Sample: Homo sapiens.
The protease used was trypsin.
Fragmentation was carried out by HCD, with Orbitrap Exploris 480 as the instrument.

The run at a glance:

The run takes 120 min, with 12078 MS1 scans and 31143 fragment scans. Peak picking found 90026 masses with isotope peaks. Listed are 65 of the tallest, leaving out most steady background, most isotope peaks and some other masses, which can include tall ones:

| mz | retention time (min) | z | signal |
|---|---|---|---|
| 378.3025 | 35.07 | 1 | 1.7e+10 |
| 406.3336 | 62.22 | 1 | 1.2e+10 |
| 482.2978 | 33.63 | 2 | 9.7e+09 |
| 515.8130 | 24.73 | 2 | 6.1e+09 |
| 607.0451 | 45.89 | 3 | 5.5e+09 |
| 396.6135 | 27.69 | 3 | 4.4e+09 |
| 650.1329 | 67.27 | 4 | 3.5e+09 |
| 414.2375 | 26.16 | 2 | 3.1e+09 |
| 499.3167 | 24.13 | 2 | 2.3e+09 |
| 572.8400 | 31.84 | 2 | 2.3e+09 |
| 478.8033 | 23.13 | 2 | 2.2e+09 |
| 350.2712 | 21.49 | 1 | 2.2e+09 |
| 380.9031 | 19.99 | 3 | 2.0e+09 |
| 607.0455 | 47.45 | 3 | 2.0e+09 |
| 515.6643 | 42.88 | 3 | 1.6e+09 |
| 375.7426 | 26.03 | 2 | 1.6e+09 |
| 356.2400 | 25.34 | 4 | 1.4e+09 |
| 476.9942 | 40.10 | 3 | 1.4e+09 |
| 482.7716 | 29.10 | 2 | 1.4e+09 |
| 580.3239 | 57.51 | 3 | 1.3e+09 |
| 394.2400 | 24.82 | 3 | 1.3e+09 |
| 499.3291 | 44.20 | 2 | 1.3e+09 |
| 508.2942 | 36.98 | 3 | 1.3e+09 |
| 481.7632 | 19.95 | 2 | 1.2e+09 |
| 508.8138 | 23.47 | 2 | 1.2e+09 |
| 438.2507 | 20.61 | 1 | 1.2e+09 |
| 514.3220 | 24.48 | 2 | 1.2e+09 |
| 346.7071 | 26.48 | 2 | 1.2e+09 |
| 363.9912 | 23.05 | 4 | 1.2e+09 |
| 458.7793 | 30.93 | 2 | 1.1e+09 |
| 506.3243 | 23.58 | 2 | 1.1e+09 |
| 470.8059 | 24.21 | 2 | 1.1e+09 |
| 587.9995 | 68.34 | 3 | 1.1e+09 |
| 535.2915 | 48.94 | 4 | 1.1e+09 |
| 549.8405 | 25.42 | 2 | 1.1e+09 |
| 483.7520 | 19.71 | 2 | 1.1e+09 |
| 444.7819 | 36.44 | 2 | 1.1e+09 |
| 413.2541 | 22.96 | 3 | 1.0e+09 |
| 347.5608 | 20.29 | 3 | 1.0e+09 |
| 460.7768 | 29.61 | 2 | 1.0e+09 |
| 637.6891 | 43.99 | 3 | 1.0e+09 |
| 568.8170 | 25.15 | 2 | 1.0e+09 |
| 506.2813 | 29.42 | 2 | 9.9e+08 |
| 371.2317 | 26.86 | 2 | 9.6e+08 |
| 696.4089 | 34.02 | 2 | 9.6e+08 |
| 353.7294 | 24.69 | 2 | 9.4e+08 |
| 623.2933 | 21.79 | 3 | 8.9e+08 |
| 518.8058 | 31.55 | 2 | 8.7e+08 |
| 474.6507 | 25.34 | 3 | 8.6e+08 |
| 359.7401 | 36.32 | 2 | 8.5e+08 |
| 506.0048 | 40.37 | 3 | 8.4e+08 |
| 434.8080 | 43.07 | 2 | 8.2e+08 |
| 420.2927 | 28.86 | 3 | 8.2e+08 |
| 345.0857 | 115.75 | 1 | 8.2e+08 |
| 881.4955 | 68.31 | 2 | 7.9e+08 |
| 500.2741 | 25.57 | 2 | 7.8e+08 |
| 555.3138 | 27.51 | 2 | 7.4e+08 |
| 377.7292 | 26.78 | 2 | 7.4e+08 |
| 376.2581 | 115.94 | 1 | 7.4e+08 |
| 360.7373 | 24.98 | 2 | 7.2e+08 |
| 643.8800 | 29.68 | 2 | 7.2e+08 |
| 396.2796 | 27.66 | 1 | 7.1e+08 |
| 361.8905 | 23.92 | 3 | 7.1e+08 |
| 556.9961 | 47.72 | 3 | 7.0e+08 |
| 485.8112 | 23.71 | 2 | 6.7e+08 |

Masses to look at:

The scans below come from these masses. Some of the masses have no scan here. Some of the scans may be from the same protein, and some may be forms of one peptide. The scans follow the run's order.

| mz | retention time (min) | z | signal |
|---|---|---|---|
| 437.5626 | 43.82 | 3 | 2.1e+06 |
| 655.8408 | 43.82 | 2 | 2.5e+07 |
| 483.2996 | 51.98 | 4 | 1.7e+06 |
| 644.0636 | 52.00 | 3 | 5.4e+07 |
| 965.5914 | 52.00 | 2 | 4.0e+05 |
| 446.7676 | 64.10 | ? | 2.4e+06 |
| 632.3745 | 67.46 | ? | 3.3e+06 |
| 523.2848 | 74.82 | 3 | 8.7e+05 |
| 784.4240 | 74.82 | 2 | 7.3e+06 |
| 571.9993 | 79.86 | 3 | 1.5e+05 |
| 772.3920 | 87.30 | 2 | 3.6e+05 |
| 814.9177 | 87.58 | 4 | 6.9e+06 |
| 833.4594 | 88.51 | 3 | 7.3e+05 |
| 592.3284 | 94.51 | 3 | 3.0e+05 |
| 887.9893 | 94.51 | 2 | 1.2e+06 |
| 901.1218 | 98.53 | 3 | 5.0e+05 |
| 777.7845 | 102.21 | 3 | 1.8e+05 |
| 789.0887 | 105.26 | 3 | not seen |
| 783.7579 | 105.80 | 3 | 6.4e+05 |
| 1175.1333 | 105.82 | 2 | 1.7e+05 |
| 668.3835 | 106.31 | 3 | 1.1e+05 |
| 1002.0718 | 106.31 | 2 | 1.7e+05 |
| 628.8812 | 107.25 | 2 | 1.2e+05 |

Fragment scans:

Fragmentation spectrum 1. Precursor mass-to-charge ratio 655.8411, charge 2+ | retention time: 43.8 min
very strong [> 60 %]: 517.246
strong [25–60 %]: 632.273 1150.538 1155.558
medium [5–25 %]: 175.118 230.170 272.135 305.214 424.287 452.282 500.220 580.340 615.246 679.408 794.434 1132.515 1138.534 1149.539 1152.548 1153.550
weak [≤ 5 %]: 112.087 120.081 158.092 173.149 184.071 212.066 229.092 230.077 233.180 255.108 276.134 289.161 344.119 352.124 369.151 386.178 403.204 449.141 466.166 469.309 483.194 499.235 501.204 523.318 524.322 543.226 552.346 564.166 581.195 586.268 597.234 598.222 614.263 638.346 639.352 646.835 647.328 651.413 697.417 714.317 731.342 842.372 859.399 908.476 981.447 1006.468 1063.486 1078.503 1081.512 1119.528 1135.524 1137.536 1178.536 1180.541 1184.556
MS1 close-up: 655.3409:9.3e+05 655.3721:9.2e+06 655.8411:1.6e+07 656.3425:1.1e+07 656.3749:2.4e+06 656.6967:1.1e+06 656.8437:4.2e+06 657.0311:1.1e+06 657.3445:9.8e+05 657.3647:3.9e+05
Matched peaks: y(1) (175.118); y(2) (289.161); y(3) (403.204); y(4) (517.246); y(5) (632.273); y(6) (731.342); y(7) (859.399); b(1) (452.282); b(2) (580.340); b(3) (679.408); b(4) (794.434); b(5) (908.476); y(1)-NH3 (158.092); y(2)-NH3 (272.135); y(3)-NH3 (386.178); y(4)-H2O (499.235); y(4)-NH3 (500.220); y(5)-H2O (614.263); y(5)-NH3 (615.246); y(6)-NH3 (714.317); y(7)-NH3 (842.372); b(7)-NH3 (1119.528); a(1) (424.287); a(2) (552.346); a(3) (651.413); p-H2O++ (646.835); p-NH3++ (647.328); internal NN (229.092); internal DN (230.077); internal DNN (344.119); immonium R-NH3 (112.087); immonium F (120.081); whole tag (305.214)
Call: (tmtpro)-FQVDNNNR
Assignment confidence: 0.99
Close rivals: n/a

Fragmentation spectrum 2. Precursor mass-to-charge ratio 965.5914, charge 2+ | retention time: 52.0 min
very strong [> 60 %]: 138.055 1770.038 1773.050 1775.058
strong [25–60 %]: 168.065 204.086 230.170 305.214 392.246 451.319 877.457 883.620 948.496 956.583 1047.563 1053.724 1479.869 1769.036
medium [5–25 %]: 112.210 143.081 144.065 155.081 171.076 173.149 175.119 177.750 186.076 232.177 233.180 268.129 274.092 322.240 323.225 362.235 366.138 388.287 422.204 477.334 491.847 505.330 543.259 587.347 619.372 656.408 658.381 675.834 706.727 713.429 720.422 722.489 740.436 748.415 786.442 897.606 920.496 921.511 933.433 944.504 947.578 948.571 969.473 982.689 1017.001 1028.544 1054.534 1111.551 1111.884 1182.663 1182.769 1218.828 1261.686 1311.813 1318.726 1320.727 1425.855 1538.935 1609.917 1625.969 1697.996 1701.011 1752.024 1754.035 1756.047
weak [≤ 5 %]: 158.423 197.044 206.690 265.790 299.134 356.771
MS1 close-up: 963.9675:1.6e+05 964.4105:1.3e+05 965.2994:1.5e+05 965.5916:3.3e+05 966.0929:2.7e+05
Matched peaks: y(1) (451.319); y(2) (883.620); y(3) (982.689); y(4) (1053.724); y(5) (1182.769); y(6) (1311.813); y(6)++ (656.408); y(7) (1425.855); y(7)++ (713.429); y(8) (1538.935); b(1) (392.246); b(2) (505.330); b(3) (619.372); b(4) (748.415); b(5) (877.457); b(6) (948.496); b(7) (1047.563); b(8) (1479.869); b(8)++ (740.436); a(2) (477.334); a(4) (720.422); a(6) (920.496); p-H2O++ (956.583); whole tag (305.214)
Call: (tmtpro)-SLNEEAVK(tmtpro)K(tmtpro)
Assignment confidence: 0.99
Close rivals: n/a

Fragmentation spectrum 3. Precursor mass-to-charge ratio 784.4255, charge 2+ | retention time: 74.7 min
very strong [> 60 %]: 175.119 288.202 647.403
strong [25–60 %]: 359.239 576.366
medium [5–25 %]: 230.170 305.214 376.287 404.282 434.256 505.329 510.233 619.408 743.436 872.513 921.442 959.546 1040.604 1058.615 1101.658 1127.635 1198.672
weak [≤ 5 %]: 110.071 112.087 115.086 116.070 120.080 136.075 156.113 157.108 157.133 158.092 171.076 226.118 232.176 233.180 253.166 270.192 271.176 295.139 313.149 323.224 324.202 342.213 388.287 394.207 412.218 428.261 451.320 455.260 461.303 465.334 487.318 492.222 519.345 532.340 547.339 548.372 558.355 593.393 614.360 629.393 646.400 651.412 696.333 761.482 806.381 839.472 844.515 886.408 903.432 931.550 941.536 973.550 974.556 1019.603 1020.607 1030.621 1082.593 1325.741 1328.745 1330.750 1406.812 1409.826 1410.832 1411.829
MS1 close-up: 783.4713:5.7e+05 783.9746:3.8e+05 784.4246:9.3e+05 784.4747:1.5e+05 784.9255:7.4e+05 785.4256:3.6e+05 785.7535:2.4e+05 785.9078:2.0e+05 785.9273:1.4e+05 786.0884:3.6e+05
Matched peaks: y(1) (175.119); y(2) (288.202); y(3) (359.239); y(4) (510.233); y(6) (696.333); y(8) (921.442); b(1) (404.282); b(2) (505.329); b(3) (576.366); b(4) (647.403); b(6) (872.513); b(7) (959.546); b(8) (1058.615); y(1)-H2O (157.108); y(1)-NH3 (158.092); y(2)-H2O (270.192); y(2)-NH3 (271.176); y(3)-NH3 (342.213); y(4)-H2O (492.222); y(7)-H2O (806.381); y(8)-H2O (903.432); b(2)-H2O (487.318); b(3)-H2O (558.355); b(4)-H2O (629.393); b(7)-H2O (941.536); b(8)-H2O (1040.604); a(1) (376.287); a(3) (548.372); a(4) (619.408); a(6) (844.515); a(7) (931.550); a(8) (1030.621); internal PQ (226.118); internal PQS-H2O (295.139); internal PQS (313.149); internal PQSV (412.218); immonium R-NH3 (112.087); whole tag (305.214)
Call: (tmtpro)-VTAAPQSVC(triox)ALR
Assignment confidence: 0.90
Close rivals: n/a

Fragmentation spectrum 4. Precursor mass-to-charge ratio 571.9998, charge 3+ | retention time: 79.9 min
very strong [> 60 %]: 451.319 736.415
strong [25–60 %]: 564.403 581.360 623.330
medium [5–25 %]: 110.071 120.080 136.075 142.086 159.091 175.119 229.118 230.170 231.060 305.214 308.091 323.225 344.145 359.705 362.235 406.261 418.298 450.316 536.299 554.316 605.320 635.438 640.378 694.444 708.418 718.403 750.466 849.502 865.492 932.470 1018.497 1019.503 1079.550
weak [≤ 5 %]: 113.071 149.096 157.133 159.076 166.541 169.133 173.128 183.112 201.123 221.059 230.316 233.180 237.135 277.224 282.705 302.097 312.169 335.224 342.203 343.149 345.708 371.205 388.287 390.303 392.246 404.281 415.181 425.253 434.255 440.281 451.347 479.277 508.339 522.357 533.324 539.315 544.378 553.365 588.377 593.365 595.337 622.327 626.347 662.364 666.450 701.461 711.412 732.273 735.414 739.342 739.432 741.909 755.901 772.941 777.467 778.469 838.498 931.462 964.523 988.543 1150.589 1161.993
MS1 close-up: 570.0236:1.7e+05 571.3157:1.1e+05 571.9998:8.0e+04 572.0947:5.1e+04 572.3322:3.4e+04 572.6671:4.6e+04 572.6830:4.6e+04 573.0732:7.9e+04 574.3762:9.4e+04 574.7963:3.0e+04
Matched peaks: y(1) (451.319); y(2) (564.403); y(2)++ (282.705); y(3) (635.438); y(4) (750.466); y(5) (865.492); b(1) (392.246); b(2) (479.277); b(3) (536.299); b(4) (623.330); b(5) (736.415); b(6) (849.502); b(7) (964.523); b(8) (1079.550); b(9) (1150.589); b(4)-H2O (605.320); b(5)-H2O (718.403); a(4) (595.337); a(5) (708.418); internal SL-CO (173.128); internal SL-H2O (183.112); internal SL (201.123); internal LN(deam) (229.118); internal N(deam)N(deam) (231.060); internal N(deam)N(deam)A (302.097); internal LLN(deam) (342.203); internal LN(deam)N(deam) (344.145); internal LN(deam)N(deam)A (415.181); whole tag (305.214)
Call: (tmtpro)-SSGSLLN(deam)N(deam)AIK(tmtpro)
Assignment confidence: 0.99
Close rivals: n/a

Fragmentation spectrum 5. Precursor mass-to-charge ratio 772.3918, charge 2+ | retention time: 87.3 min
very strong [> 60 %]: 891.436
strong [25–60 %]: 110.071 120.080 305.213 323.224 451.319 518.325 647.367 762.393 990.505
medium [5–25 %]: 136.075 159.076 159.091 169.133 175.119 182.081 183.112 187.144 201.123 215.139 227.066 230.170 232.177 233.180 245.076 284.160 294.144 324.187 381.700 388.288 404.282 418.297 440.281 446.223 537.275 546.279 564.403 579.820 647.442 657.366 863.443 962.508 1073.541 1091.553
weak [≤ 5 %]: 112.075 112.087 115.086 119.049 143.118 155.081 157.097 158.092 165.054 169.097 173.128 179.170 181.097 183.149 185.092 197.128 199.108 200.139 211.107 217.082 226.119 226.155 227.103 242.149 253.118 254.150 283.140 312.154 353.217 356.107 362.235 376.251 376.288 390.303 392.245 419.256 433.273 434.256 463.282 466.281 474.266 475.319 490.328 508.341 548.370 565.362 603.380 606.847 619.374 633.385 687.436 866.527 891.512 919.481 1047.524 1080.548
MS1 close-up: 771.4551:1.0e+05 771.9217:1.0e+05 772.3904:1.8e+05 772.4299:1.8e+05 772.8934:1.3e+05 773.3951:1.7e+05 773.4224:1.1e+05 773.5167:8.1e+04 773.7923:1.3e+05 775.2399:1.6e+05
Matched peaks: y(1) (182.081); y(2) (253.118); b(1) (362.235); b(2) (419.256); b(3) (518.325); b(4) (647.367); b(5) (762.393); b(6) (891.436); b(7) (990.505); b(8) (1091.553); b(8)-H2O (1073.541); a(3) (490.328); a(4) (619.374); a(6) (863.443); a(7) (962.508); immonium Y (136.075); whole tag (305.213)
Call: (tmtpro)-GGVEDEVTLSAY
Assignment confidence: 0.99
Close rivals: n/a

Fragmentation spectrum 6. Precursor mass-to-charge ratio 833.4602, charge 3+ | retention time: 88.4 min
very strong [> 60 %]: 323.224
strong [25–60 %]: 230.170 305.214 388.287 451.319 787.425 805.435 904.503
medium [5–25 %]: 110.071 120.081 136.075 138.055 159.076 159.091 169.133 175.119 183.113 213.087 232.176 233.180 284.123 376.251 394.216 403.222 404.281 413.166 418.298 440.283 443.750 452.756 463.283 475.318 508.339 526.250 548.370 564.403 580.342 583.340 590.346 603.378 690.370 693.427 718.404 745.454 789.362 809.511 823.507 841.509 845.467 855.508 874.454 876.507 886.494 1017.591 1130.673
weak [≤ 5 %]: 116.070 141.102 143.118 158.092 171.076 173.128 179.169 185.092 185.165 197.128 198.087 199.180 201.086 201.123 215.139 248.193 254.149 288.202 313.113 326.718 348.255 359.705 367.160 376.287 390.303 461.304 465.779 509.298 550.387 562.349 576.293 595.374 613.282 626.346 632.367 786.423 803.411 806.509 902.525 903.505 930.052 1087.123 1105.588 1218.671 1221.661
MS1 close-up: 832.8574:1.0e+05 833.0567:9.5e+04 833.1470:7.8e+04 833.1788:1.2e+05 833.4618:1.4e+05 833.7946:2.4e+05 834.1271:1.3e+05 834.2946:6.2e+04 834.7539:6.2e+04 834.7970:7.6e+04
Matched peaks: y(8) (789.362); y(9) (1221.661); b(1) (376.251); b(2) (475.318); b(3) (590.346); b(4) (718.404); b(5) (805.435); b(6) (904.503); b(7) (1017.591); b(8) (1130.673); b(10)++ (855.508); y(2)-H2O (159.076); b(5)-H2O (787.425); b(6)-H2O (886.494); a(1) (348.255); a(3) (562.349); a(6) (876.507); internal PDA (284.123); internal PDAE (413.166); internal PDAEL (526.250); internal PDAELS (613.282); internal LM(ox)K(tmtpro) (693.427); internal LLM(ox)K(tmtpro) (806.509); whole tag (305.214)
Call: (tmtpro)-AVDQSVLLM(ox)K(tmtpro)PDAELSAS
Assignment confidence: 0.99
Close rivals: n/a

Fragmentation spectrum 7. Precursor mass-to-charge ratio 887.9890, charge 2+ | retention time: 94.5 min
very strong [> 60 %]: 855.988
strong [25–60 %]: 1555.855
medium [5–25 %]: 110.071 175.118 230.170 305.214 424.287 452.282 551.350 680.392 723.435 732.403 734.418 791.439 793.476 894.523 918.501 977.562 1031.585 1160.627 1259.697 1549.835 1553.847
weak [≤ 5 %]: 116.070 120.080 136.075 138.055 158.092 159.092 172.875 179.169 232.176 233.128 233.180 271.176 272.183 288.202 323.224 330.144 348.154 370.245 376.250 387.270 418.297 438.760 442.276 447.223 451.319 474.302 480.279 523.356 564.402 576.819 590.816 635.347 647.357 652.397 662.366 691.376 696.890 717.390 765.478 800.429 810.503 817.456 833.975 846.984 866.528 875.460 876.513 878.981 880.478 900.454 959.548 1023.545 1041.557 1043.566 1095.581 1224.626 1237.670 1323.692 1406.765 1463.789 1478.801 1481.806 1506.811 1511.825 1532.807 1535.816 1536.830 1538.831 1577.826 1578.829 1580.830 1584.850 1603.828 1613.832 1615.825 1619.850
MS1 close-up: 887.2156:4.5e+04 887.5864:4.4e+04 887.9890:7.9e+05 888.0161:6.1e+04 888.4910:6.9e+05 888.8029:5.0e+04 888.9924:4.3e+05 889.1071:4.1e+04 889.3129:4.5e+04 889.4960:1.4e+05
Matched peaks: y(1) (175.118); y(2) (288.202); y(3) (387.270); y(4) (474.302); y(6) (734.418); y(9) (1095.581); y(10) (1224.626); y(11) (1323.692); b(1) (452.282); b(2) (551.350); b(3) (680.392); b(4) (793.476); b(5) (894.523); b(6) (1041.557); y(1)-NH3 (158.092); y(2)-NH3 (271.176); y(3)-NH3 (370.245); y(6)-NH3 (717.390); y(7)-CH4SO (817.456); y(8)-CH4SO (918.501); y(9)-CH4SO (1031.585); y(10)-CH4SO (1160.627); y(11)-CH4SO (1259.697); b(5)-H2O (876.513); b(6)-CH4SO (977.562); b(6)-H2O (1023.545); b(8)-CH4SO (1237.670); a(1) (424.287); a(2) (523.356); a(3) (652.397); a(4) (765.478); a(5) (866.528); p-CH4SO++ (855.988); p-H2O++ (878.981); internal PYS-H2O (330.144); internal PYS (348.154); internal PYSV (447.223); immonium F (120.080); immonium Y (136.075); whole tag (305.214)
Call: (tmtpro)-FVELTM(ox)PYSVIR
Assignment confidence: 0.99
Close rivals: n/a

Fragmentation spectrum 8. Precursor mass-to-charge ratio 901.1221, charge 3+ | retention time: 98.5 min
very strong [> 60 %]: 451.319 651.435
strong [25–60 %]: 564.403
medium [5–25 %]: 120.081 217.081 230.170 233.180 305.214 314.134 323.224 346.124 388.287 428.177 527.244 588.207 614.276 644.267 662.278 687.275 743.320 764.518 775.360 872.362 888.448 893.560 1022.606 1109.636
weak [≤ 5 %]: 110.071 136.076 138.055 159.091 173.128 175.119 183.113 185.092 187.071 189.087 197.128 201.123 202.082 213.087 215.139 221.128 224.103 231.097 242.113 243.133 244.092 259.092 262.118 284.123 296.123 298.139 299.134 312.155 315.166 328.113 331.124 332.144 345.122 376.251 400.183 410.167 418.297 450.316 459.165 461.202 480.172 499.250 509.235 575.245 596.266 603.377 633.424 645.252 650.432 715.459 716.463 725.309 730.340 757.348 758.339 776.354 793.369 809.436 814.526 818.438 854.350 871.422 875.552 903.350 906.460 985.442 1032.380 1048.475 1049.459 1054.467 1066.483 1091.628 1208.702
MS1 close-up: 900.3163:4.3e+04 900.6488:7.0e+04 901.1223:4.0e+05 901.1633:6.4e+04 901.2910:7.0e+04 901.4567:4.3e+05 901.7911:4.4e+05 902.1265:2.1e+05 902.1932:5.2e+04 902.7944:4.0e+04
Matched peaks: y(1) (451.319); y(2) (564.403); y(3) (651.435); y(4) (764.518); y(5) (893.560); y(6) (1022.606); y(7) (1109.636); y(8) (1208.702); y(13)++ (818.438); b(2) (231.097); b(3) (332.144); b(7) (793.369); b(8) (906.460); b(9) (1066.483); y(3)-H2O (633.424); y(5)-H2O (875.552); y(7)-H2O (1091.628); y(13)-H2O++ (809.436); b(2)-H2O (213.087); b(3)-H2O (314.134); b(4)-H2O (461.202); b(5)-H2O (575.245); b(6)-H2O (662.278); b(7)-H2O (775.360); b(8)-H2O (888.448); b(9)-H2O (1048.475); b(9)-NH3 (1049.459); internal SL-CO (173.128); internal SL-H2O (183.113); internal PS (185.092); internal GE (187.071); internal SE-CO (189.087); internal SL (201.123); internal NS (202.082); internal EL-CO (215.139); internal SE (217.081); internal PSG-H2O (224.103); internal PSG (242.113); internal EL (243.133); internal GGE (244.092); internal EE (259.092); internal FN (262.118); internal PSGG (299.134); internal NSL (315.166); internal SEE-H2O (328.113); internal SGGE (331.124); internal C(cam)PS (345.122); internal SEE (346.124); internal PSGGE (428.177); internal PSGGEV (527.244); immonium F (120.081); whole tag (305.214)
Call: ETTFNSLLC(cam)PSGGEVSEELSLK(tmtpro)
Assignment confidence: 0.99
Close rivals: n/a

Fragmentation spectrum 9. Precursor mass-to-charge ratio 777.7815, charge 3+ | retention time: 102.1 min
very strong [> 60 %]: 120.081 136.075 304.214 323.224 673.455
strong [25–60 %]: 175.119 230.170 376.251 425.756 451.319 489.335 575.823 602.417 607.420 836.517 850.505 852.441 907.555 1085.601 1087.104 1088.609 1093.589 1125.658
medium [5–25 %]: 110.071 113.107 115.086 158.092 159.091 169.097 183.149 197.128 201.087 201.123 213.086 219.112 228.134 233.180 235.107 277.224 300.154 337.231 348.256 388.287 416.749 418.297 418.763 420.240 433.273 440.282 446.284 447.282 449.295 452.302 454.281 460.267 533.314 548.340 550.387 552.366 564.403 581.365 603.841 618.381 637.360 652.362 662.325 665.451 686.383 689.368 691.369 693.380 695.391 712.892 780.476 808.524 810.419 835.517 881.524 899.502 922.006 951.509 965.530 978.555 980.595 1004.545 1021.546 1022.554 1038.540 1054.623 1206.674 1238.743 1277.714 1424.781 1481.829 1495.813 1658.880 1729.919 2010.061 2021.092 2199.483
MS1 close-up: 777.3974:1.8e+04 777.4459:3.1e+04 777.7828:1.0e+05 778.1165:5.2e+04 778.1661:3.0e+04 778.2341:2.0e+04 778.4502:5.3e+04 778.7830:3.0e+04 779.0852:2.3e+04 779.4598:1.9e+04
Matched peaks: y(1) (175.119); y(2) (607.420); y(2)++ (304.214); y(4) (850.505); y(4)++ (425.756); y(5) (965.530); y(6) (1022.554); y(7) (1093.589); y(8) (1206.674); y(8)++ (603.841); y(9) (1277.714); y(10) (1424.781); y(10)++ (712.892); y(11) (1495.813); y(12) (1658.880); y(13) (1729.919); y(14)++ (922.006); b(1) (376.251); b(2) (489.335); b(3) (602.417); b(4) (673.455); b(5) (836.517); b(6) (907.555); b(7) (1054.623); b(8) (1125.658); b(9) (1238.743); b(12) (1481.829); y(1)-NH3 (158.092); y(4)-H2O++ (416.749); y(6)-H2O (1004.545); a(1) (348.256); a(5) (808.524); internal AF (219.112); internal AY (235.107); immonium F (120.081); immonium Y (136.075)
Call: (tmtpro)-ALLAYAFALAGN(deam)QDK(tmtpro)R
Assignment confidence: 0.99
Close rivals: n/a

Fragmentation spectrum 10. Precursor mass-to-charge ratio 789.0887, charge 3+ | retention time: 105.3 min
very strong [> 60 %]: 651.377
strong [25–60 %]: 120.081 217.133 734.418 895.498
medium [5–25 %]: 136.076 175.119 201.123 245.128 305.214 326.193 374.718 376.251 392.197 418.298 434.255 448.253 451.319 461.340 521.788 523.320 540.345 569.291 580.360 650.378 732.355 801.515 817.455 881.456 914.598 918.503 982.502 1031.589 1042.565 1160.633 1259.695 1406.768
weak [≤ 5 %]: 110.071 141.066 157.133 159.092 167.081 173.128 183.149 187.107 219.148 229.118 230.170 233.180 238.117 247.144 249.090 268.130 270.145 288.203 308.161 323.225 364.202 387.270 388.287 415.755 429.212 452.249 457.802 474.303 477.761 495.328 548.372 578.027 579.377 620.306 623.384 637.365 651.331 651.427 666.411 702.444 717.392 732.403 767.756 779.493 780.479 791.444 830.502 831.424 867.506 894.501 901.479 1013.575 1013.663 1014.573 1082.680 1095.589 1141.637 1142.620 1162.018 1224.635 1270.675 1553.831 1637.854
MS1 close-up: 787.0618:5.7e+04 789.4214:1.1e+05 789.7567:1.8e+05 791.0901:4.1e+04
Relative to scan 7, this peptide measures about 590.28 Da heavier. The peaks in common include scan 7's y(1), y(2), y(3), y(4), y(6), y(9) and y(10). Moved by the same mass: that scan's b(1) to 1042.565 (b(6) here), b(2) to 1141.637 (b(7) here), b(3) to 1270.675 (b(8) here).
Matched peaks: y(1) (175.119); y(2) (288.203); y(3) (387.270); y(4) (474.303); y(5) (637.365); y(6) (734.418); y(7) (881.456); y(8) (982.502); y(9) (1095.589); y(10) (1224.635); b(1) (376.251); b(2) (523.320); b(3) (651.377); b(5) (895.498); b(6) (1042.565); b(7) (1141.637); b(8) (1270.675); y(6)-NH3 (717.392); y(7)-CH4SO (817.455); y(8)-CH4SO (918.503); y(9)-CH4SO (1031.589); y(10)-CH4SO (1160.633); y(11)-CH4SO (1259.695); y(12)-CH4SO (1406.768); y(13)-CH4SO (1553.831); a(2) (495.328); a(3) (623.384); a(5) (867.506); a(6) (1014.573); p-CH4SO+++ (767.756); internal SV (187.107); internal VE-CO (201.123); internal PF-CO (217.133); internal FV-CO (219.148); internal VE (229.118); internal PF (245.128); internal FV (247.144); internal TM(ox) (249.090); internal PFF (392.197); internal PFFVE (620.306); immonium F (120.081); immonium Y (136.076); whole tag (305.214)
Call: (tmtpro)-AFQPFFVELTM(ox)PYSVIR
Assignment confidence: 0.99
Close rivals: n/a

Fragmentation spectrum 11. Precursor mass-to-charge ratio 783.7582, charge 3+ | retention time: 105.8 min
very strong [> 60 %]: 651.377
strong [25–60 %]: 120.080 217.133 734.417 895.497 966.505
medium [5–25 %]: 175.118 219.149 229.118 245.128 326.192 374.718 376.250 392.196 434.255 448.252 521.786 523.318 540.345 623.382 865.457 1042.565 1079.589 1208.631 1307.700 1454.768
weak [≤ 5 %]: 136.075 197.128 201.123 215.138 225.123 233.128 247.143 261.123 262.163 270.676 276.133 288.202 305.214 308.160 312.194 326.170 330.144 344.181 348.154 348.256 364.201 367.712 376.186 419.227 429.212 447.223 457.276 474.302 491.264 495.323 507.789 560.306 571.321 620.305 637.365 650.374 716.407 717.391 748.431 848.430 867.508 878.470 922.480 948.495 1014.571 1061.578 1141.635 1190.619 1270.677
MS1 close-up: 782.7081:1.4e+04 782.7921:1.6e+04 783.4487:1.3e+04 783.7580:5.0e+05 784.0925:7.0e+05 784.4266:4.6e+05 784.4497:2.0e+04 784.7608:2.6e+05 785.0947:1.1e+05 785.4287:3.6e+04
Compared with scan 10, the neutral mass is about 15.99 Da lighter. The peaks in common include that scan's b(6), b(7), b(8), y(1), y(2), y(4), y(5) and y(6). Moved by the same mass: that scan's y(7) to 865.457, y(8) to 966.505, y(9) to 1079.589, y(10) to 1208.631.
Matched peaks: y(1) (175.118); y(2) (288.202); y(4) (474.302); y(5) (637.365); y(6) (734.417); y(6)++ (367.712); y(7) (865.457); y(8) (966.505); y(9) (1079.589); y(10) (1208.631); y(11) (1307.700); y(12) (1454.768); b(1) (376.250); b(2) (523.318); b(3) (651.377); b(4) (748.431); b(5) (895.497); b(6) (1042.565); b(7) (1141.635); b(8) (1270.677); y(4)-NH3 (457.276); y(6)-H2O (716.407); y(6)-NH3 (717.391); y(7)-NH3 (848.430); y(8)-H2O (948.495); y(9)-H2O (1061.578); y(10)-H2O (1190.619); b(5)-NH3 (878.470); a(1) (348.256); a(2) (495.323); a(3) (623.382); a(5) (867.508); a(6) (1014.571); internal LT-H2O (197.128); internal VE-CO (201.123); internal LT (215.138); internal PF-CO (217.133); internal FV-CO (219.149); internal VE (229.118); internal PY-CO (233.128); internal PF (245.128); internal FV (247.143); internal PY (261.123); internal FQ (276.133); internal ELT-H2O (326.170); internal PYS-H2O (330.144); internal ELT (344.181); internal PYS (348.154); internal FVE (376.186); internal PFF (392.196); internal PYSV (447.223); internal PFFV (491.264); internal PYSVI (560.306); internal PFFVE (620.305); immonium F (120.080); immonium Y (136.075); whole tag (305.214)
Call: (tmtpro)-AFQPFFVELTMPYSVIR
Assignment confidence: 0.99
Close rivals: n/a

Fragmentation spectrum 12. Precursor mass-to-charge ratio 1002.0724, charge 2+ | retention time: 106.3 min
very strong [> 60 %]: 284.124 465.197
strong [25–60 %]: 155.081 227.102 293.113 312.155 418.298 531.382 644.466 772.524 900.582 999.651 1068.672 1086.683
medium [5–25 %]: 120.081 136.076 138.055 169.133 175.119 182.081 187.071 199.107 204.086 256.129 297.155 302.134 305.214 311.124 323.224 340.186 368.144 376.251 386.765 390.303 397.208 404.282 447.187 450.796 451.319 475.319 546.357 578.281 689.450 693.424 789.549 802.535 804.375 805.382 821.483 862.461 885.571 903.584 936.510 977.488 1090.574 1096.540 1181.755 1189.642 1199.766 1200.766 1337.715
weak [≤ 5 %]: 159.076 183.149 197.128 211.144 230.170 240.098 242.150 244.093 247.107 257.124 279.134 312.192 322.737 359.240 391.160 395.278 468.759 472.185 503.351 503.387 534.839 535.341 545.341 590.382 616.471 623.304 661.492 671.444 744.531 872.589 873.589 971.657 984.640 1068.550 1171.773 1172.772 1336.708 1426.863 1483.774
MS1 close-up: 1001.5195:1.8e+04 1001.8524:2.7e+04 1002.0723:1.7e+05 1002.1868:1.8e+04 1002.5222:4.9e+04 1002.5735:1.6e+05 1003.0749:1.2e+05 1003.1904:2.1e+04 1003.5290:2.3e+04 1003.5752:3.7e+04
Matched peaks: y(1) (182.081); y(2) (311.124); y(3) (368.144); y(4) (465.197); y(5) (578.281); y(7) (804.375); b(1) (418.298); b(2) (531.382); b(3) (644.466); b(4) (772.524); b(5) (900.582); b(6) (999.651); b(7) (1086.683); b(8) (1199.766); y(2)-H2O (293.113); y(4)-H2O (447.187); b(7)-H2O (1068.672); b(8)-H2O (1181.755); a(1) (390.303); a(2) (503.387); a(3) (616.471); a(4) (744.531); a(5) (872.589); a(6) (971.657); a(8) (1171.773); internal PG (155.081); internal GE-CO (159.076); internal LP-CO (183.149); internal GE (187.071); internal PE-CO (199.107); internal LP (211.144); internal PE (227.102); internal LQ (242.150); internal QQ (257.124); internal PGE (284.124); internal LPE (340.186); internal ELPG (397.208); internal PELPGE (623.304); immonium Y (136.076); whole tag (305.214); a(5) isotope (873.589); a(8) isotope (1172.772); b(8) isotope (1200.766)
Call: (tmtpro)-LLLQQVSLPELPGEY
Assignment confidence: 0.99
Close rivals: n/a

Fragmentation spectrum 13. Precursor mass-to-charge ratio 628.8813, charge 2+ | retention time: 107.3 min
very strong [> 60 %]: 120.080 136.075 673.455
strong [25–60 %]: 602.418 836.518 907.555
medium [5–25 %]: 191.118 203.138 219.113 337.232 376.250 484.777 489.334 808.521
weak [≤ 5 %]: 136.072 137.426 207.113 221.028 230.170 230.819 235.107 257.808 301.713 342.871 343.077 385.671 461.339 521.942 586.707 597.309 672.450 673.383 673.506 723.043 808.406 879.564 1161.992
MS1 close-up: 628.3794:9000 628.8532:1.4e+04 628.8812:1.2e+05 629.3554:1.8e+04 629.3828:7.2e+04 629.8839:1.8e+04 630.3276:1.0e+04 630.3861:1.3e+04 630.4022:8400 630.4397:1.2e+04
Compared with scan 9, this peptide measures about 1074.57 Da lighter. Shared peaks include scan 9's b(1), b(2), b(3), b(4), b(5) and b(6). Shifted by that mass: that scan's y(9) to 203.138 (y(2) here).
Matched peaks: y(2) (203.138); b(1) (376.250); b(2) (489.334); b(3) (602.418); b(4) (673.455); b(5) (836.518); b(6) (907.555); a(2) (461.339); a(5) (808.521); a(6) (879.564); internal AF-CO (191.118); internal AY-CO (207.113); internal AF (219.113); internal AY (235.107); immonium F (120.080); immonium Y (136.075)
Call: (tmtpro)-ALLAYAFAL
Assignment confidence: 0.99
Close rivals: n/a

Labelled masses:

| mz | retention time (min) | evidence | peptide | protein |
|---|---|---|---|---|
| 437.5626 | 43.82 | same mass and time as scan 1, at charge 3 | (tmtpro)-FQVDNNNR | A2M |
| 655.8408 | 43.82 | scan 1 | (tmtpro)-FQVDNNNR | A2M |
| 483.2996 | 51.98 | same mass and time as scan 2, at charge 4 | (tmtpro)-SLNEEAVK(tmtpro)K(tmtpro) | A2M |
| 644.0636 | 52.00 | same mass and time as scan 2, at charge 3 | (tmtpro)-SLNEEAVK(tmtpro)K(tmtpro) | A2M |
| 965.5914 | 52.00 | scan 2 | (tmtpro)-SLNEEAVK(tmtpro)K(tmtpro) | A2M |
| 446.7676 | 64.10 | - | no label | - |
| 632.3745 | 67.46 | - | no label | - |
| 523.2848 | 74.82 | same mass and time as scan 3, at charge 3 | (tmtpro)-VTAAPQSVC(triox)ALR | A2M |
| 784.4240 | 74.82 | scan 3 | (tmtpro)-VTAAPQSVC(triox)ALR | A2M |
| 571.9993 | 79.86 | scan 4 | (tmtpro)-SSGSLLN(deam)N(deam)AIK(tmtpro) | A2M (or a close relative) |
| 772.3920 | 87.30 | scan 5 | (tmtpro)-GGVEDEVTLSAY | A2M |
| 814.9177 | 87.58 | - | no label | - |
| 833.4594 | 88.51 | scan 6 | (tmtpro)-AVDQSVLLM(ox)K(tmtpro)PDAELSAS | A2M |
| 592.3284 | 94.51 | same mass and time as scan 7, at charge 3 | (tmtpro)-FVELTM(ox)PYSVIR | A2M (or a close relative) |
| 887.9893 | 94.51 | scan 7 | (tmtpro)-FVELTM(ox)PYSVIR | A2M (or a close relative) |
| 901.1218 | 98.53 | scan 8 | ETTFNSLLC(cam)PSGGEVSEELSLK(tmtpro) | A2M |
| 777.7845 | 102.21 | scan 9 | (tmtpro)-ALLAYAFALAGN(deam)QDK(tmtpro)R | A2M |
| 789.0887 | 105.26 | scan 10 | (tmtpro)-AFQPFFVELTM(ox)PYSVIR | A2M (or a close relative) |
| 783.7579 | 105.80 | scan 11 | (tmtpro)-AFQPFFVELTMPYSVIR | A2M (or a close relative) |
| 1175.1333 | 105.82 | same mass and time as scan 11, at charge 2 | (tmtpro)-AFQPFFVELTMPYSVIR | A2M (or a close relative) |
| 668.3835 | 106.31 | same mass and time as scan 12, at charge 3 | (tmtpro)-LLLQQVSLPELPGEY | A2M |
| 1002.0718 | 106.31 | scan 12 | (tmtpro)-LLLQQVSLPELPGEY | A2M |
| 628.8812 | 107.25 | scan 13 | (tmtpro)-ALLAYAFAL | A2M (or a close relative) |

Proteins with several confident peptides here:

- Scans 1, 2, 3, 4, 5, 6, 7, 8, 9, 10, 11, 12 and 13: 12 peptides of Alpha-2-macroglobulin (A2M, P01023). These scans cover residues 587-616, 788-804, 913-934, 1082-1104, 1148-1163, 1169-1177 and 1290-1312 of its 1474 residues. 4 of the peptides could also come from a close relative.